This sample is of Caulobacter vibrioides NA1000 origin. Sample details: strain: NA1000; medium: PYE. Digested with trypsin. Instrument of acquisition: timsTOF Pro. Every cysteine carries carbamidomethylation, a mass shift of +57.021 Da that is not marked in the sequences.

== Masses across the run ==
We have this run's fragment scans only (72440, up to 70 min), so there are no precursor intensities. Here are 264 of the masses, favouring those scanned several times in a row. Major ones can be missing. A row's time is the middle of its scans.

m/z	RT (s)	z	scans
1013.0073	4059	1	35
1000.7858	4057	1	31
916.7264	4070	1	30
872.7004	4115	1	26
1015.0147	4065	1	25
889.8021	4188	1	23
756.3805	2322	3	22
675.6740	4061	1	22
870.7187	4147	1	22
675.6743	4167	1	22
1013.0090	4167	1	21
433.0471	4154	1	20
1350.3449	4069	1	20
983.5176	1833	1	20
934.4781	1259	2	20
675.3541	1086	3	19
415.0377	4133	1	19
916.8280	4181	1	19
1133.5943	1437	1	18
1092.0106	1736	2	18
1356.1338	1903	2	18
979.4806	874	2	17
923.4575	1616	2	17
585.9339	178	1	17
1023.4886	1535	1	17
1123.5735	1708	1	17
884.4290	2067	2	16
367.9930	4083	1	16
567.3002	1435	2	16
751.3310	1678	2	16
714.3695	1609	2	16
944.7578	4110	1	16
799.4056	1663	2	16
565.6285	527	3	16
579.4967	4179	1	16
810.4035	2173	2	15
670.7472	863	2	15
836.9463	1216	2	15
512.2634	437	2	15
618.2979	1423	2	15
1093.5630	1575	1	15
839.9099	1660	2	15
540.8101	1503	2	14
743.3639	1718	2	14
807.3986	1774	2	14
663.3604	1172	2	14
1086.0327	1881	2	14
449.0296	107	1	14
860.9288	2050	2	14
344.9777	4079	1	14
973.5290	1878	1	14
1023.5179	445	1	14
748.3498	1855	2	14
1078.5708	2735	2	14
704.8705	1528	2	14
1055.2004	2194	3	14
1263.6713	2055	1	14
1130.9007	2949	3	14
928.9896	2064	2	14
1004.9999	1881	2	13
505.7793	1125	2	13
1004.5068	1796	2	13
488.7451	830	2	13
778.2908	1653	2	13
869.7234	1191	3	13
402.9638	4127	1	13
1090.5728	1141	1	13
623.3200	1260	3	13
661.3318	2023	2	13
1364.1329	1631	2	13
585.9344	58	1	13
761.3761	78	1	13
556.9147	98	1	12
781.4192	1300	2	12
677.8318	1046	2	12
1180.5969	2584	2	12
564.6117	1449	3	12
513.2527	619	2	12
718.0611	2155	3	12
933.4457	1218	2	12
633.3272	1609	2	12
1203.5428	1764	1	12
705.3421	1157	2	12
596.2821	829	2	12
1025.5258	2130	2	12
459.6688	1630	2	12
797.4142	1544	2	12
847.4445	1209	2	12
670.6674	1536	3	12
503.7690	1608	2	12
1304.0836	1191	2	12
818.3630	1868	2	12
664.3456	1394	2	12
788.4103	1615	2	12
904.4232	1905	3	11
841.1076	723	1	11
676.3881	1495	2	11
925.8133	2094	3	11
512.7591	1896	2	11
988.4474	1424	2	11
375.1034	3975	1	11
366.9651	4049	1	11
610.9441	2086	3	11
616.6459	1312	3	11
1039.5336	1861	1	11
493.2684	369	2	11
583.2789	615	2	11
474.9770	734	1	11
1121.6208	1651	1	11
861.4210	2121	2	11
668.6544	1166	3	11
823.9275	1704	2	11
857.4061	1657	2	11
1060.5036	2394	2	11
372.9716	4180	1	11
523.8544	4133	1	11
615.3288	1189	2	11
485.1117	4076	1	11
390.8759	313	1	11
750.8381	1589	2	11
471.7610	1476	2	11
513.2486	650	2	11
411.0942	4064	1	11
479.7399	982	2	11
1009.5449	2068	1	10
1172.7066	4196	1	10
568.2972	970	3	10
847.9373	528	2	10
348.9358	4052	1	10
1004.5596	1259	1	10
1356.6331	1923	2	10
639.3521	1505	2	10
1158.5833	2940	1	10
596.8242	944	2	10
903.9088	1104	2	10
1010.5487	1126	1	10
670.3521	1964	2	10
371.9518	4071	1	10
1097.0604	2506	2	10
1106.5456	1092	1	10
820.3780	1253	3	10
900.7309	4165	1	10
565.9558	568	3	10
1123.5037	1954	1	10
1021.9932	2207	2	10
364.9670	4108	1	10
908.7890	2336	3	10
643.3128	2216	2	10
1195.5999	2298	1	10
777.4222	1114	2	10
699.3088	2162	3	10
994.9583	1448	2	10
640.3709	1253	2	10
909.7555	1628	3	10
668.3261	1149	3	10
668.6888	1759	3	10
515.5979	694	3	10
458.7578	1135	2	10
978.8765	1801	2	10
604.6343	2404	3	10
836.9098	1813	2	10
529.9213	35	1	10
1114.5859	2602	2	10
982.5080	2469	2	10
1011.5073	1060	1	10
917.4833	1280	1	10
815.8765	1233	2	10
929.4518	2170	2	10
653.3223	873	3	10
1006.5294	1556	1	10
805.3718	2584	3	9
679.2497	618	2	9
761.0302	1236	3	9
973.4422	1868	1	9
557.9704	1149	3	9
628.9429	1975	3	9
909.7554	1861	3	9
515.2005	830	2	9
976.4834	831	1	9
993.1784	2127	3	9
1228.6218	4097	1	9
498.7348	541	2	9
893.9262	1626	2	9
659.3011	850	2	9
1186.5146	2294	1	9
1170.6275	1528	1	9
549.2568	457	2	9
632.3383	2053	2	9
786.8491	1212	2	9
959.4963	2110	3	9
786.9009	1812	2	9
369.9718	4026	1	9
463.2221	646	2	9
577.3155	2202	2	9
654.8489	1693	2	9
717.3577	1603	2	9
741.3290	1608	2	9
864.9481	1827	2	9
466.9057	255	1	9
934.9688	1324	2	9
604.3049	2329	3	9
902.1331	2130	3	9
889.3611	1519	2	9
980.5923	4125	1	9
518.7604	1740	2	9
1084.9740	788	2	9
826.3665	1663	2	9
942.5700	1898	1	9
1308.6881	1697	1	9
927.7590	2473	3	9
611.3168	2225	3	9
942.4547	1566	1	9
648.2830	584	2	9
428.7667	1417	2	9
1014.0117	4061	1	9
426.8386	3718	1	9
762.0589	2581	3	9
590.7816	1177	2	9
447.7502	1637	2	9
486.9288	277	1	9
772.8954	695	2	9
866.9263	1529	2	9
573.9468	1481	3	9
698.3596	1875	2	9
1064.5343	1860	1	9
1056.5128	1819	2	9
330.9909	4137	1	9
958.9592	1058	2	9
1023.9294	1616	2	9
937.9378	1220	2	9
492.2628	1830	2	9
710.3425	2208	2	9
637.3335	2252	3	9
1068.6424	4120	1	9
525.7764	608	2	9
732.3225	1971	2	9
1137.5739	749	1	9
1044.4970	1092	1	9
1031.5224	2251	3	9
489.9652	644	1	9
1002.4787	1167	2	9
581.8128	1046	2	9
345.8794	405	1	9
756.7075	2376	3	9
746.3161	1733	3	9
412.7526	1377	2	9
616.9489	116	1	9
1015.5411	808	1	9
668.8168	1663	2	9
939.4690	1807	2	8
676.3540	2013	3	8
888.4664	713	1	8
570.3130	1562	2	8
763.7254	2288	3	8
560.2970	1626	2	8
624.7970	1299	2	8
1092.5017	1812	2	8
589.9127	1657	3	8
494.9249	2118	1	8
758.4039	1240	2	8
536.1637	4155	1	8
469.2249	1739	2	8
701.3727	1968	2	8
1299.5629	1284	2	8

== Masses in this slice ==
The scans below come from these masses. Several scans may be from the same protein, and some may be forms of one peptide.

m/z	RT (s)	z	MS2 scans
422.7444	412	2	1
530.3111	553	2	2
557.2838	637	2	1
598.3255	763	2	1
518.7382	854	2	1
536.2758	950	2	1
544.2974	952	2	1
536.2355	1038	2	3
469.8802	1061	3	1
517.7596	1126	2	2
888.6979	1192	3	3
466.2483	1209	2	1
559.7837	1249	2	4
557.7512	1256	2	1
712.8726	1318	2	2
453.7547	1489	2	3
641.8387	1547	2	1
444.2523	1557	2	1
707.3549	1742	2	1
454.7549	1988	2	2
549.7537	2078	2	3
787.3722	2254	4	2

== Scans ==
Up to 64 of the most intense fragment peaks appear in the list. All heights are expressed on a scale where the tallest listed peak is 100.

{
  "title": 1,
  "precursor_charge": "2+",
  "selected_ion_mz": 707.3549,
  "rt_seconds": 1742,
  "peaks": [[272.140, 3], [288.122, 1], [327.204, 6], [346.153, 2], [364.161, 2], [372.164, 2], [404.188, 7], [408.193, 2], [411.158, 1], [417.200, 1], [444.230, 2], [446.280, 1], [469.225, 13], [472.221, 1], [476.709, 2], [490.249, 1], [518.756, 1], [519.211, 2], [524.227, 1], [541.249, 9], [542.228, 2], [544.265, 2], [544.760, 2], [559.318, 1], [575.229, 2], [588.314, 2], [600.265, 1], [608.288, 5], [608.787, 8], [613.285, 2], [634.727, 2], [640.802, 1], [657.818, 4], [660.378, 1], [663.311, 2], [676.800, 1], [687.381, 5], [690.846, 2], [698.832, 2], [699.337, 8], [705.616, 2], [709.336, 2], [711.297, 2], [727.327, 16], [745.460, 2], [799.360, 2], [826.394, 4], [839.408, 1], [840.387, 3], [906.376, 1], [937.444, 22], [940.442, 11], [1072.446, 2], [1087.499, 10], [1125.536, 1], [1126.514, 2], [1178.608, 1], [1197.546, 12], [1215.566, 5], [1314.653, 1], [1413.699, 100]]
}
Top hit: VVQFNVWHDNR
Conf.: 0.99
From: Endonuclease/exonuclease/phosphatase family protein (CCNA_01656, A0A0H3C8H1)
Assignments: {"1413.70": "parent", "727.33": "y5", "1197.55": "y9-H2O", "940.44": "y7", "1087.50": "y8", "541.25": "y4", "404.19": "y3", "327.20": "b3", "687.38": "b6", "1215.57": "y9", "608.29": "y9++", "826.39": "y6", "657.82": "y10++", "272.14": "y2-NH3", "698.83": "parent-NH3++", "588.31": "b5", "544.27": "y8++", "364.16": "y5++", "1314.65": "y10", "524.23": "y4-NH3", "1125.54": "b9"}

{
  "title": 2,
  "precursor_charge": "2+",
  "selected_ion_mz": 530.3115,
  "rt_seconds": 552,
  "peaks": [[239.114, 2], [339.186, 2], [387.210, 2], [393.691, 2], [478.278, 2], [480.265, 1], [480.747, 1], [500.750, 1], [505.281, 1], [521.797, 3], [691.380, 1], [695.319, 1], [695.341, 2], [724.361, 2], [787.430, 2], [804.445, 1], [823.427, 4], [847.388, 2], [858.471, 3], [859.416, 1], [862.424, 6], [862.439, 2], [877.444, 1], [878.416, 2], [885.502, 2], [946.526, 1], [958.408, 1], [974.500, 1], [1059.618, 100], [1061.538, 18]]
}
Top hit: LAAPARPAHR
Conf.: 0.90
From: PiuB-related membrane protein (CCNA_03616, A0A0H3CDU1)
Assignments: {"1059.62": "parent", "858.47": "y8-NH3", "521.80": "parent-NH3++", "787.43": "y7-NH3", "885.50": "b9", "804.45": "y7", "480.27": "y4", "946.53": "y9"}

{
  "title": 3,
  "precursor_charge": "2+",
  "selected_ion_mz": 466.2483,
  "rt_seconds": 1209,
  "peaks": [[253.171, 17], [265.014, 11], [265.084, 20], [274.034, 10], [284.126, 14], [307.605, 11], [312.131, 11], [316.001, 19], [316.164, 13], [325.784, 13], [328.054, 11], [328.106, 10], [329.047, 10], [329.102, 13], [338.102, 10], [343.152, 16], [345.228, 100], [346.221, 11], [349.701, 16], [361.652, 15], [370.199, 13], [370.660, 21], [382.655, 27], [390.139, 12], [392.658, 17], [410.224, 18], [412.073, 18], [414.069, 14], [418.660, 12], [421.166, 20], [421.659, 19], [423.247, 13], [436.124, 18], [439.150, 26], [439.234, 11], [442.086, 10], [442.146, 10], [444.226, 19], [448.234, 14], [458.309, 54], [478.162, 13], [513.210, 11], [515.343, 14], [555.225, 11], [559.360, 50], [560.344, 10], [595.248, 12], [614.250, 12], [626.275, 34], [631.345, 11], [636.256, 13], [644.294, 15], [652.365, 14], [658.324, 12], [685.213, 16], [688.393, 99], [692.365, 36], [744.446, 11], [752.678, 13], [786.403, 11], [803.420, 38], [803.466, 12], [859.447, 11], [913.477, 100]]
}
Top hit: QDETLGLR
Conf.: 0.99
From: Endonuclease/exonuclease/phosphatase family protein (CCNA_01656, A0A0H3C8H1)
Assignments: {"345.23": "y3", "688.39": "y6", "458.31": "y4", "559.36": "y5", "803.42": "y7", "626.28": "b6-H2O", "644.29": "b6", "786.40": "y7-NH3"}

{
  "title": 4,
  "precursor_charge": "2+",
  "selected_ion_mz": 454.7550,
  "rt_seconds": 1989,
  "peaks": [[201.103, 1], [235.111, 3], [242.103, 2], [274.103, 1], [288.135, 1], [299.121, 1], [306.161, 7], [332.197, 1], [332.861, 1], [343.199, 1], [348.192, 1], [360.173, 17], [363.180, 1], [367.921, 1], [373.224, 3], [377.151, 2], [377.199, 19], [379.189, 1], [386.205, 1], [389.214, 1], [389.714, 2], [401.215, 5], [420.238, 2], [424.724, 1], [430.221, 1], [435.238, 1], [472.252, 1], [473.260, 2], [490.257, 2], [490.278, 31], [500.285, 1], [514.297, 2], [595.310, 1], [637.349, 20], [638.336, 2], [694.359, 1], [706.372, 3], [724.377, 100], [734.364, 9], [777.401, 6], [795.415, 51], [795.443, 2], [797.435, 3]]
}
Top hit: LASFIAMR
Conf.: 0.99
From: Large ribosomal subunit protein uL13 (rplM, A0A0H3C7X8)
Assignments: {"724.38": "y6", "795.42": "y7", "490.28": "y4", "637.35": "y5", "377.20": "y3", "360.17": "y3-NH3", "306.16": "y2", "777.40": "y7-H2O", "401.22": "b4-H2O", "706.37": "y6-H2O", "473.26": "y4-NH3", "514.30": "b5-H2O", "332.20": "internal FIA", "348.19": "internal SFI", "389.21": "y7-H2O++"}

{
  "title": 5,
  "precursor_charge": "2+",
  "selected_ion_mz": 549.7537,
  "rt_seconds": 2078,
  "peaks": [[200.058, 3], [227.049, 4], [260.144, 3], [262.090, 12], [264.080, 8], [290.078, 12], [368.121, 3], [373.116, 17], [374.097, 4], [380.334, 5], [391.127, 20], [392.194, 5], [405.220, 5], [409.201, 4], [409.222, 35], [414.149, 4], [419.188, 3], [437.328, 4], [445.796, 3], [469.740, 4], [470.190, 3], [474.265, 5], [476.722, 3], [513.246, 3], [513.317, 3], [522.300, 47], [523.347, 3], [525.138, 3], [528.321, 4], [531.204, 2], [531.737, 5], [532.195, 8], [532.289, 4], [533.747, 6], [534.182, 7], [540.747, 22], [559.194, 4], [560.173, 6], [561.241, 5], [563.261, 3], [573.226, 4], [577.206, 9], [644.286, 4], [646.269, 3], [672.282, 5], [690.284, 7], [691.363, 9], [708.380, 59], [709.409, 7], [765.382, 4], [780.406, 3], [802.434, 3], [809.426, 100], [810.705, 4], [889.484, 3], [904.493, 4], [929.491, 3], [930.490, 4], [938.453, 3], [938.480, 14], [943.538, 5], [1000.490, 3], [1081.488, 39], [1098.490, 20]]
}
Top hit: CETWIFSR
Conf.: 0.99
From: Endonuclease/exonuclease/phosphatase family protein (CCNA_01656, A0A0H3C8H1)
Assignments: {"809.43": "y6", "708.38": "y5", "522.30": "y4", "409.22": "y3", "540.75": "parent-H2O++", "391.13": "b3", "373.12": "b3-H2O", "938.48": "y7", "262.09": "a2", "290.08": "b2", "691.36": "y5-NH3", "577.21": "b4", "690.28": "b5", "392.19": "y3-NH3", "405.22": "y6++", "672.28": "b5-H2O", "559.19": "b4-H2O", "469.74": "y7++"}

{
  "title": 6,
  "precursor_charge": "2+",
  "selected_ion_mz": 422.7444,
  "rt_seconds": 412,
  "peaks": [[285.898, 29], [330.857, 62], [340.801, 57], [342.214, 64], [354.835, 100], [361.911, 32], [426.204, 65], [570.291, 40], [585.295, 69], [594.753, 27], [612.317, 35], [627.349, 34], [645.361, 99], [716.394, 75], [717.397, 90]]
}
Top hit: KAAADGLAK
Conf.: 0.85
Other candidates: something else, 0.15
From: Oligoendopeptidase F (B7Z12_08265, A0A258D7Q3)
Assignments: {"645.36": "y7", "716.39": "y8", "342.21": "b4", "627.35": "b7"}

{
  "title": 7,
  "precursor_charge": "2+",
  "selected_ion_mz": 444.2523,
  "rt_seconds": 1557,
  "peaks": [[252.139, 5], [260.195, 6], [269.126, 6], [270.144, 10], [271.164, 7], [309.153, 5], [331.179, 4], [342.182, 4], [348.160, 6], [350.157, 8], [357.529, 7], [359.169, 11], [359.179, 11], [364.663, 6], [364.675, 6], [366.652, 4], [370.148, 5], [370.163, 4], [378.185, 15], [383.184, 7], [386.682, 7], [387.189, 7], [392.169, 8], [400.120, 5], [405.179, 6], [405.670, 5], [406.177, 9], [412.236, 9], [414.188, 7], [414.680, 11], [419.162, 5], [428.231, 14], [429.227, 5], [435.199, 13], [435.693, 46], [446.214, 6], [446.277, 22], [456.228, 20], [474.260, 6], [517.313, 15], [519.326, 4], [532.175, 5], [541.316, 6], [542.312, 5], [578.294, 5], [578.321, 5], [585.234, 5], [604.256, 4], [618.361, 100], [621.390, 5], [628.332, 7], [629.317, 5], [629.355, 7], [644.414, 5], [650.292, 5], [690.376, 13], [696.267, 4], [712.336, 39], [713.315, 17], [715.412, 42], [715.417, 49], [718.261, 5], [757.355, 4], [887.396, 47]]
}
Top hit: TAPTAWIK
Conf.: 0.98
From: PiuB-related membrane protein (CCNA_03616, A0A0H3CDU1)
Assignments: {"618.36": "y5", "715.41": "y6", "446.28": "y3", "517.31": "y4", "359.17": "internal TAW", "270.14": "b3", "260.20": "y2", "252.14": "b3-H2O"}

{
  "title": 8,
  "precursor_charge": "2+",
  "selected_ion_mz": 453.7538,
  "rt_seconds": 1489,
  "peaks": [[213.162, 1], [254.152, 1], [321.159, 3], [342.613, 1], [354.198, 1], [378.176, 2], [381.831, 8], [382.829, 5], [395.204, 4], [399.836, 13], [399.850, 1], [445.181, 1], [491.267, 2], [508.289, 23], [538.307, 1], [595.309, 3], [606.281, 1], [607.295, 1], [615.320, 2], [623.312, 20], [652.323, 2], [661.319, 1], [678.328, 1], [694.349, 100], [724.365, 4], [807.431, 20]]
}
Top hit: VLADIGYR
Conf.: 0.99
From: PiuB-related membrane protein (CCNA_03616, A0A0H3CDU1)
Assignments: {"694.35": "y6", "508.29": "y4", "623.31": "y5", "807.43": "y7", "395.20": "y3", "321.16": "y2-NH3", "491.27": "y4-NH3", "378.18": "y3-NH3", "213.16": "b2", "606.28": "y5-NH3"}

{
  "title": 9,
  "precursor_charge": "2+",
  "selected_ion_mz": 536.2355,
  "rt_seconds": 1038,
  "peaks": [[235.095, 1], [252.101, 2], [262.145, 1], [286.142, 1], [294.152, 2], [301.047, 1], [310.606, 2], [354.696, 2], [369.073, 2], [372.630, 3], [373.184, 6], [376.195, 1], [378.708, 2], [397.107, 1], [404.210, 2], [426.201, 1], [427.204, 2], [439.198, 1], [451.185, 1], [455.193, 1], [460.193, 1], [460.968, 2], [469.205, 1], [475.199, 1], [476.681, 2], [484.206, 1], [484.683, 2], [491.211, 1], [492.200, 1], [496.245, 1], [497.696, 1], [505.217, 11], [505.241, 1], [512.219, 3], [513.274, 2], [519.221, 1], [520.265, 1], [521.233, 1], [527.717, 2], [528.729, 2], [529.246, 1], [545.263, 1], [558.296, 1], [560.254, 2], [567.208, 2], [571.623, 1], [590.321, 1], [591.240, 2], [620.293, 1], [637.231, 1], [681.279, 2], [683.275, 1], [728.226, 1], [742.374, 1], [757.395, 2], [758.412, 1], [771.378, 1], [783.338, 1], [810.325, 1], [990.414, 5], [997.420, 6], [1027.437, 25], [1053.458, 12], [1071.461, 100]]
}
Top hit: unassigned

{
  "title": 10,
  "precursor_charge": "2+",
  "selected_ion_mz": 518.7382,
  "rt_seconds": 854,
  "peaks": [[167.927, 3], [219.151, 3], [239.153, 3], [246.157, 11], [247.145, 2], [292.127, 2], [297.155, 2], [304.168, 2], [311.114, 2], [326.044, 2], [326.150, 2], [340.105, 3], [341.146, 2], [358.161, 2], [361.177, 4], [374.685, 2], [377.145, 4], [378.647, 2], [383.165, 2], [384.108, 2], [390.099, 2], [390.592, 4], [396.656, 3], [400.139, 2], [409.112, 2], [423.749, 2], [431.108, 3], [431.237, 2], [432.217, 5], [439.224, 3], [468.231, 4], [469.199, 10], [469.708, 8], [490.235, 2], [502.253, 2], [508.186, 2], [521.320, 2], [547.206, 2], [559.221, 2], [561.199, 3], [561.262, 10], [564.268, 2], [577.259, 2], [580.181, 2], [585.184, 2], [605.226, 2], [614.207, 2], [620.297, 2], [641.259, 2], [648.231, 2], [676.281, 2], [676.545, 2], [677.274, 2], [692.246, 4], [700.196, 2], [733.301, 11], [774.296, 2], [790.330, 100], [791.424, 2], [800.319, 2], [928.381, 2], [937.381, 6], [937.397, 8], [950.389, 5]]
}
Top hit: VFGGDEADAR
Conf.: 0.99
From: a variant or close relative of Oligoendopeptidase F (B7Z12_08265, A0A258D7Q3)
Assignments: {"790.33": "y8", "733.30": "y7", "246.16": "y2", "561.26": "y5", "469.20": "y9++", "937.40": "y9", "432.22": "y4", "377.15": "internal FGGD", "361.18": "y3", "219.15": "a2", "358.16": "y7-H2O++", "247.15": "b2", "304.17": "b3", "676.28": "b7"}

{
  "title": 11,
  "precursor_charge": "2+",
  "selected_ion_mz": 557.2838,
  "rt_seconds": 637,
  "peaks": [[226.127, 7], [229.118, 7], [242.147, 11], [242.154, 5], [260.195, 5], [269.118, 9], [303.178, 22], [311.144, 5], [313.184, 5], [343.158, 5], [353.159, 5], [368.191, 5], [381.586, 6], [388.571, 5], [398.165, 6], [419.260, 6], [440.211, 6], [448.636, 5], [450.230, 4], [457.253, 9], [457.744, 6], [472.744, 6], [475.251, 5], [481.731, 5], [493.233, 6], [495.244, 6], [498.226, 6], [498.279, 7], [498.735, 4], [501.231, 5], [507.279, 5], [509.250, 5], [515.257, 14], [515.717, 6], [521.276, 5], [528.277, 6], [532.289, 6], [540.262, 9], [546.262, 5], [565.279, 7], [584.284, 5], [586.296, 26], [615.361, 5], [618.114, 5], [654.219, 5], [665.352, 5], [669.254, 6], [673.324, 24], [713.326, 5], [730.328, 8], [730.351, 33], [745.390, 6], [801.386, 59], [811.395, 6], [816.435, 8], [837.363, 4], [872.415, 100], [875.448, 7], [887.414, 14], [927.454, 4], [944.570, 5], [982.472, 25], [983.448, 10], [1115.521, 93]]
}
Top hit: LQAAGSAPDQR
Conf.: 0.99
From: histidine kinase (CCNA_02842, A0A0H3CAU7)
Assignments: {"872.42": "y9", "801.39": "y8", "730.35": "y7", "586.30": "y5", "982.47": "y10-H2O", "673.32": "y6", "303.18": "y2", "515.26": "y4", "242.15": "b2", "983.45": "y10-NH3", "528.28": "b6", "811.40": "b9", "498.23": "y4-NH3", "713.33": "y7-NH3", "313.18": "b3"}

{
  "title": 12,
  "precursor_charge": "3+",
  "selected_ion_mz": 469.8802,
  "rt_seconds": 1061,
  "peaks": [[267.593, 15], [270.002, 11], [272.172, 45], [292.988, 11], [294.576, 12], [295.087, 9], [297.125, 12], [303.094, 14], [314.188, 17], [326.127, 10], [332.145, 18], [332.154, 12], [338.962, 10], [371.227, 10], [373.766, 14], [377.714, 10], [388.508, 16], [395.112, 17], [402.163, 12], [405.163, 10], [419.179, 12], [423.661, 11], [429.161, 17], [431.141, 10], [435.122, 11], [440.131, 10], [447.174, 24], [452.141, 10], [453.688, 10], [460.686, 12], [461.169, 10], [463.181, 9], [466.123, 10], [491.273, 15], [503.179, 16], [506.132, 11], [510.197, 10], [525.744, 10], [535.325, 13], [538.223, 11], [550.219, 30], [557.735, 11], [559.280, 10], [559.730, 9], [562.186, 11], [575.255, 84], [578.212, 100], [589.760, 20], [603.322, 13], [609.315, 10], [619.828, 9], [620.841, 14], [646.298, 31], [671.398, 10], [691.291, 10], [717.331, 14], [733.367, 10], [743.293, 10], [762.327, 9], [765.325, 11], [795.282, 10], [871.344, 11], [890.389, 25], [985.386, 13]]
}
Top hit: DHGHMLAAGMDPR
Conf.: 0.99
From: Pyruvate dehydrogenase E1 component subunit alpha (pdhA, A0A0H3C8U6)
Assignments: {"578.21": "b5", "575.26": "y5", "272.17": "y2", "646.30": "y6", "550.22": "a5", "890.39": "b9", "447.17": "b4", "332.15": "internal HGH", "429.16": "b4-H2O", "717.33": "y7", "419.18": "a4", "326.13": "internal GHM", "691.29": "b6", "559.73": "b11-H2O++", "762.33": "b7"}

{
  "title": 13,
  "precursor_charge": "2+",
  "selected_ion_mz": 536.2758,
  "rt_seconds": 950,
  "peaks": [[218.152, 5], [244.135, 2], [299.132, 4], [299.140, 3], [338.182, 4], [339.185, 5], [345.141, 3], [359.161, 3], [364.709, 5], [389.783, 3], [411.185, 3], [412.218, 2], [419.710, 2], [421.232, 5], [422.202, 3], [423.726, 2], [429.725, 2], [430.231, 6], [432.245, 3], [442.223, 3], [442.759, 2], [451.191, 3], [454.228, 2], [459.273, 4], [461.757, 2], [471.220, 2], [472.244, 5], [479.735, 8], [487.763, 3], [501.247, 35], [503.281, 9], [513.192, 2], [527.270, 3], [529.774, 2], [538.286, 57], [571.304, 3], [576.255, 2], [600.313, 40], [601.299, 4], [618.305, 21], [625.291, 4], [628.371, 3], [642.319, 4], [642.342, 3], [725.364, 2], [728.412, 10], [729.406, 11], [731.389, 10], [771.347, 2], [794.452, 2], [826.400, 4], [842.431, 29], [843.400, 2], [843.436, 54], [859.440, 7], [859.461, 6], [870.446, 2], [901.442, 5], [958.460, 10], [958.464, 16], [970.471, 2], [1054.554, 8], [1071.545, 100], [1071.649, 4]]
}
Top hit: LDDKVYYR
Conf.: 0.99
From: Large ribosomal subunit protein uL13 (rplM, A0A0H3C7X8)
Assignments: {"1071.55": "parent", "843.44": "y6", "600.31": "y4", "501.25": "y3", "958.46": "y7", "728.41": "y5", "479.74": "y7++", "364.71": "y5++", "472.24": "b4", "338.18": "y2", "826.40": "y6-NH3", "527.27": "parent-H2O++", "571.30": "b5", "471.22": "y7-NH3++", "454.23": "b4-H2O"}

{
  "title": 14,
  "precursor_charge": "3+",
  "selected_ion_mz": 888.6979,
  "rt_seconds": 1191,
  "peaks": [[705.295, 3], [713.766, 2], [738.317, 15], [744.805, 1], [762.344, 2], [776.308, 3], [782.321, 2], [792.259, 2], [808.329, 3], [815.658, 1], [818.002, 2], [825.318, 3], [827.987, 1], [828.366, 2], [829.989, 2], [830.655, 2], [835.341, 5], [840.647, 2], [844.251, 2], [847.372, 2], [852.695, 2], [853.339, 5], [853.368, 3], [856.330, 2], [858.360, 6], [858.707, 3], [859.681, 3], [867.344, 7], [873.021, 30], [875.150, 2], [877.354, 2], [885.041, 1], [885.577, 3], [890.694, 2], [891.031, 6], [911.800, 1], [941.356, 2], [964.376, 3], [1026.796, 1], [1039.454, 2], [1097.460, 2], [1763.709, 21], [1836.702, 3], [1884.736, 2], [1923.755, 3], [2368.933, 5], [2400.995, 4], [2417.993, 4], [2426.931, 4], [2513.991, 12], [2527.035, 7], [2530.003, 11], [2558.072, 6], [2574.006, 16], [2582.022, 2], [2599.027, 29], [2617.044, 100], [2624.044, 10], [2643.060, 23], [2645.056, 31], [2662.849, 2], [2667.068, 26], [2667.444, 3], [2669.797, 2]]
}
Top hit: unknown

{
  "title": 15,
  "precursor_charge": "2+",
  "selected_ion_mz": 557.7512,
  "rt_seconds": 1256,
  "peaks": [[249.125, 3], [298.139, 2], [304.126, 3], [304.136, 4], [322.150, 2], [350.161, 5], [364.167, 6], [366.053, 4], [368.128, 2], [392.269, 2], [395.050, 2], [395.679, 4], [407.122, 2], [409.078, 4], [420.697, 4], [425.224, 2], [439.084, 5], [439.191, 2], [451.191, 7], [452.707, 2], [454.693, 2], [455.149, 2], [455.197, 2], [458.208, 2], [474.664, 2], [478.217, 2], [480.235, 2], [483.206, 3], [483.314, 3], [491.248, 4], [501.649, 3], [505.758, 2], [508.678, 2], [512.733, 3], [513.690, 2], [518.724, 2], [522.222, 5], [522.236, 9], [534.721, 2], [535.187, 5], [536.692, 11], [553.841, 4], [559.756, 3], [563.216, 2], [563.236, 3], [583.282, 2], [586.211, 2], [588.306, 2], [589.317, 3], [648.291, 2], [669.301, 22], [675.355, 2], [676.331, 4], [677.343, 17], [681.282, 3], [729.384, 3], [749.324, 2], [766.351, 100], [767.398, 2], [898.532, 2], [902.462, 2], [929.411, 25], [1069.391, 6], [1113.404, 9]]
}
Top hit: ANYPFASCGK
Conf.: 0.99
From: Endonuclease/exonuclease/phosphatase family protein (CCNA_01656, A0A0H3C8H1)
Assignments: {"766.35": "y7", "929.41": "y8", "669.30": "y6", "522.24": "y5", "451.19": "y4", "364.17": "y3", "749.32": "y7-NH3"}

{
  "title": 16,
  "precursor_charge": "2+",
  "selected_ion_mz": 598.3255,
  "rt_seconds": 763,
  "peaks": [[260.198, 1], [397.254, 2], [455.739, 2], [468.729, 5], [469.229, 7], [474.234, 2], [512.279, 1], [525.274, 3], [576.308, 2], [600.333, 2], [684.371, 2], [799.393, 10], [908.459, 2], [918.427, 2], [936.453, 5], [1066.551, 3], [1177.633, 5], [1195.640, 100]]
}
Top hit: TTRDPIDHIK
Conf.: 0.99
From: Pyruvate dehydrogenase E1 component subunit alpha (pdhA, A0A0H3C8U6)
Assignments: {"1195.64": "parent", "799.39": "b7", "468.73": "b8++", "936.45": "b8", "525.27": "b9++", "474.23": "b4", "684.37": "b6", "908.46": "a8", "918.43": "b8-H2O", "397.25": "y3", "260.20": "y2", "512.28": "y4"}

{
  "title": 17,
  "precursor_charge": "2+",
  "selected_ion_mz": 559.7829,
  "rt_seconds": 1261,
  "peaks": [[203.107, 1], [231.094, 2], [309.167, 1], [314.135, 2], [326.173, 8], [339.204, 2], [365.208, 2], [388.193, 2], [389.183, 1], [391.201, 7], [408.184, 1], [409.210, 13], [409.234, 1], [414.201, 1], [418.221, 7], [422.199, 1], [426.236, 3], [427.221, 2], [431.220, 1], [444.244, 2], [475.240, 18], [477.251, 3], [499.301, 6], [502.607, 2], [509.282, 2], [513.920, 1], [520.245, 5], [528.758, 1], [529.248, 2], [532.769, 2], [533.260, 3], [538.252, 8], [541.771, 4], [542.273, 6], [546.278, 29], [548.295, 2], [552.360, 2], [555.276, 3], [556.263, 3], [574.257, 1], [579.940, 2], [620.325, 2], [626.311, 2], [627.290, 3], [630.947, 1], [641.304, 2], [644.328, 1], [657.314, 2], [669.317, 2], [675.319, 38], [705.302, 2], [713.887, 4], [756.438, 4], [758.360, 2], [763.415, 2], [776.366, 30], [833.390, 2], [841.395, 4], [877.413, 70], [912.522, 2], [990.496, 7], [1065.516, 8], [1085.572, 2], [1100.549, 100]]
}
Top hit: QITTEAGWGR
Conf.: 0.99
From: PiuB-related membrane protein (CCNA_03616, A0A0H3CDU1)
Assignments: {"877.41": "y8", "675.32": "y6", "776.37": "y7", "546.28": "y5", "475.24": "y4", "326.17": "b3-NH3", "418.22": "y3", "990.50": "y9", "555.28": "b5-H2O", "426.24": "b4-H2O", "556.26": "b5-NH3", "758.36": "y7-H2O", "529.25": "y5-NH3", "626.31": "b6-H2O", "657.31": "y6-H2O", "444.24": "b4", "427.22": "b4-NH3", "644.33": "b6"}

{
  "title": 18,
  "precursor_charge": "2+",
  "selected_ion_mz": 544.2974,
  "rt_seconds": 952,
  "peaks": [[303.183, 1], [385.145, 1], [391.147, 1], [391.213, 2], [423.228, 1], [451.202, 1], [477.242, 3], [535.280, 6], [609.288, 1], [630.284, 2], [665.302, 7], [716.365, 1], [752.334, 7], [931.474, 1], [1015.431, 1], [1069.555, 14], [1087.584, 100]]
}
Top hit: RQDETLGLR
Conf.: 0.90
From: Endonuclease/exonuclease/phosphatase family protein (CCNA_01656, A0A0H3C8H1)
Assignments: {"1087.58": "parent", "535.28": "parent-H2O++", "630.28": "b5", "931.47": "y8"}

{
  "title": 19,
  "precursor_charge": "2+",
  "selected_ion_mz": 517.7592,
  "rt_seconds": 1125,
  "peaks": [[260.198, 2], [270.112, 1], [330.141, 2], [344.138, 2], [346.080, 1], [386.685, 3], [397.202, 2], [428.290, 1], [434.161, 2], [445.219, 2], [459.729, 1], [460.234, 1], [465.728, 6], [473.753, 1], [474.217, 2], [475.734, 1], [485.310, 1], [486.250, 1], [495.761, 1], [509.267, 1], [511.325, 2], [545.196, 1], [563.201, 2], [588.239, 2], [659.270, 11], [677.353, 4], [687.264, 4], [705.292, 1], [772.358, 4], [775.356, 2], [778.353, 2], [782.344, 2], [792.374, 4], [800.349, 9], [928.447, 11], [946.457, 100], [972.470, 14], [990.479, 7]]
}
Top hit: none found

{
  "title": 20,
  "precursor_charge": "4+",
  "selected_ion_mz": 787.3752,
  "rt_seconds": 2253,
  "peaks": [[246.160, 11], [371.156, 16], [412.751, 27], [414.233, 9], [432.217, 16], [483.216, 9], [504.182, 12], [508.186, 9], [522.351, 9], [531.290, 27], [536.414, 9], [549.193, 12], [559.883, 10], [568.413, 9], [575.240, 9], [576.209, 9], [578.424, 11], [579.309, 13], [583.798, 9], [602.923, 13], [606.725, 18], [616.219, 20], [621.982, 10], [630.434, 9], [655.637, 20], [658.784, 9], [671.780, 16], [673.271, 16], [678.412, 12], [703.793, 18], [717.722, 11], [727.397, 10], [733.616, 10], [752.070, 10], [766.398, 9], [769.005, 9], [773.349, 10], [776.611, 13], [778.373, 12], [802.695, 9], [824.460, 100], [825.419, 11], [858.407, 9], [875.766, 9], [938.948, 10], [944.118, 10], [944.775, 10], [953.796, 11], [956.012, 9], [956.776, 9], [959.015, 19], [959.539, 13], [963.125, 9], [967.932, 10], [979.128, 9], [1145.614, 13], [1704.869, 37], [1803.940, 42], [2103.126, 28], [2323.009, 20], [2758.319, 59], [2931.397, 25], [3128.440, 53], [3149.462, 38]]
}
Top hit: unidentified

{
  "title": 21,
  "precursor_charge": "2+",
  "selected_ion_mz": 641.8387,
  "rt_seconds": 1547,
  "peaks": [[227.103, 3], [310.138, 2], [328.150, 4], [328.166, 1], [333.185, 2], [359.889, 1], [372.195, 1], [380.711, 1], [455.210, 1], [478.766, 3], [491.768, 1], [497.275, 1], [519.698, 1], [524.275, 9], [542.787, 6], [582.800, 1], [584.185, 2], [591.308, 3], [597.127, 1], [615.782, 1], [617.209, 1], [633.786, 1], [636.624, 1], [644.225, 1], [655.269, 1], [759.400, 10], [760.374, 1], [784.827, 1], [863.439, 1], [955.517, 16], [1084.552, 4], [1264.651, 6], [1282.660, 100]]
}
Top hit: TPEPVPELSTGR
Conf.: 0.99
From: a variant or close relative of Oligoendopeptidase F (B7Z12_08265, A0A258D7Q3)
Assignments: {"1282.66": "parent", "955.52": "y9", "759.40": "y7", "524.28": "b5", "542.79": "y10++", "328.15": "b3", "1084.55": "y10", "591.31": "y11++", "310.14": "b3-H2O", "333.19": "y3", "863.44": "b8", "582.80": "y11-NH3++"}

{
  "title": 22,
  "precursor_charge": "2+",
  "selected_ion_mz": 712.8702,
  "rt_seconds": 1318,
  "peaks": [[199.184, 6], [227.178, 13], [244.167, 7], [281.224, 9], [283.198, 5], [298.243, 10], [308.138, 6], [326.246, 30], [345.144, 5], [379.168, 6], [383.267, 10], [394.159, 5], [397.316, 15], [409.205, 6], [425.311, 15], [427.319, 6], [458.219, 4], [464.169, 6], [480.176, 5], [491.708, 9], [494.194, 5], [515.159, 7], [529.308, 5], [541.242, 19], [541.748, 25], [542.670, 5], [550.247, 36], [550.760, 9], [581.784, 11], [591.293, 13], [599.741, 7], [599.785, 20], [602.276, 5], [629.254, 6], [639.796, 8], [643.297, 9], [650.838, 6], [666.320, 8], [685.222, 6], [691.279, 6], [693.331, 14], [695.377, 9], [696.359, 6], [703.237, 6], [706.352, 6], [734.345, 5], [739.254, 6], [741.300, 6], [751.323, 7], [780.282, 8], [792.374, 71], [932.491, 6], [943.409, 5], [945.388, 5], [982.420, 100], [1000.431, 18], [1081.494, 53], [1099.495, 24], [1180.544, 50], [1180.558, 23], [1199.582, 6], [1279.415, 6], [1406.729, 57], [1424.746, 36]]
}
Top hit: not identified

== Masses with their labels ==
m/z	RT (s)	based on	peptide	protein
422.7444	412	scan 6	KAAADGLAK	Oligoendopeptidase F (A0A258D7Q3)
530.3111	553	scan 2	LAAPARPAHR	PiuB-related membrane protein (A0A0H3CDU1)
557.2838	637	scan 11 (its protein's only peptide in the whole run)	LQAAGSAPDQR	histidine kinase (A0A0H3CAU7) (rests on one peptide)
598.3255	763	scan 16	TTRDPIDHIK	pdhA
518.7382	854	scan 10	VFGGDEADAR	a variant or close relative of Oligoendopeptidase F (A0A258D7Q3)
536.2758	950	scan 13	LDDKVYYR	rplM
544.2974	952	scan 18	RQDETLGLR	Endonuclease/exonuclease/phosphatase family protein (A0A0H3C8H1)
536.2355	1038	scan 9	unlabelled	-
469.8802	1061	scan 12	DHGHMLAAGMDPR	pdhA
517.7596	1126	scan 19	unlabelled	-
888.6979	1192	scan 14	unlabelled	-
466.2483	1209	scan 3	QDETLGLR	Endonuclease/exonuclease/phosphatase family protein (A0A0H3C8H1)
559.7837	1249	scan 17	QITTEAGWGR	PiuB-related membrane protein (A0A0H3CDU1)
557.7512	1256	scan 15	ANYPFASCGK	Endonuclease/exonuclease/phosphatase family protein (A0A0H3C8H1)
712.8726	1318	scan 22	unlabelled	-
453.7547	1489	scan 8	VLADIGYR	PiuB-related membrane protein (A0A0H3CDU1)
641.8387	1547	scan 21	TPEPVPELSTGR	a variant or close relative of Oligoendopeptidase F (A0A258D7Q3)
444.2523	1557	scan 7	TAPTAWIK	PiuB-related membrane protein (A0A0H3CDU1)
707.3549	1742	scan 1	VVQFNVWHDNR	Endonuclease/exonuclease/phosphatase family protein (A0A0H3C8H1)
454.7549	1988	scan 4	LASFIAMR	rplM
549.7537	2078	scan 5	CETWIFSR	Endonuclease/exonuclease/phosphatase family protein (A0A0H3C8H1)
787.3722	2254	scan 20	unlabelled	-

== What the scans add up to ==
- Scans 1, 3, 5, 15 and 18: 5 peptides of Endonuclease/exonuclease/phosphatase family protein (CCNA_01656, A0A0H3C8H1). These scans cover residues 109-119, 154-163, 167-174 and 256-264 of its 325 residues.
- Scans 2, 7, 8 and 17: 4 peptides of PiuB-related membrane protein (CCNA_03616, A0A0H3CDU1). These scans cover residues 69-76, 226-235, 348-355 and 415-424 of its 470 residues.
- Scans 4 and 13: 2 peptides of Large ribosomal subunit protein uL13 (rplM, A0A0H3C7X8). These scans cover residues 30-37 and 71-78 of its 157 residues.
- Scans 6, 10 and 21: 3 peptides of Oligoendopeptidase F (B7Z12_08265, A0A258D7Q3) or of its close relatives.
- Scans 12 and 16: 2 peptides of Pyruvate dehydrogenase E1 component subunit alpha (pdhA, A0A0H3C8U6). These scans cover residues 87-99 and 282-291 of its 343 residues.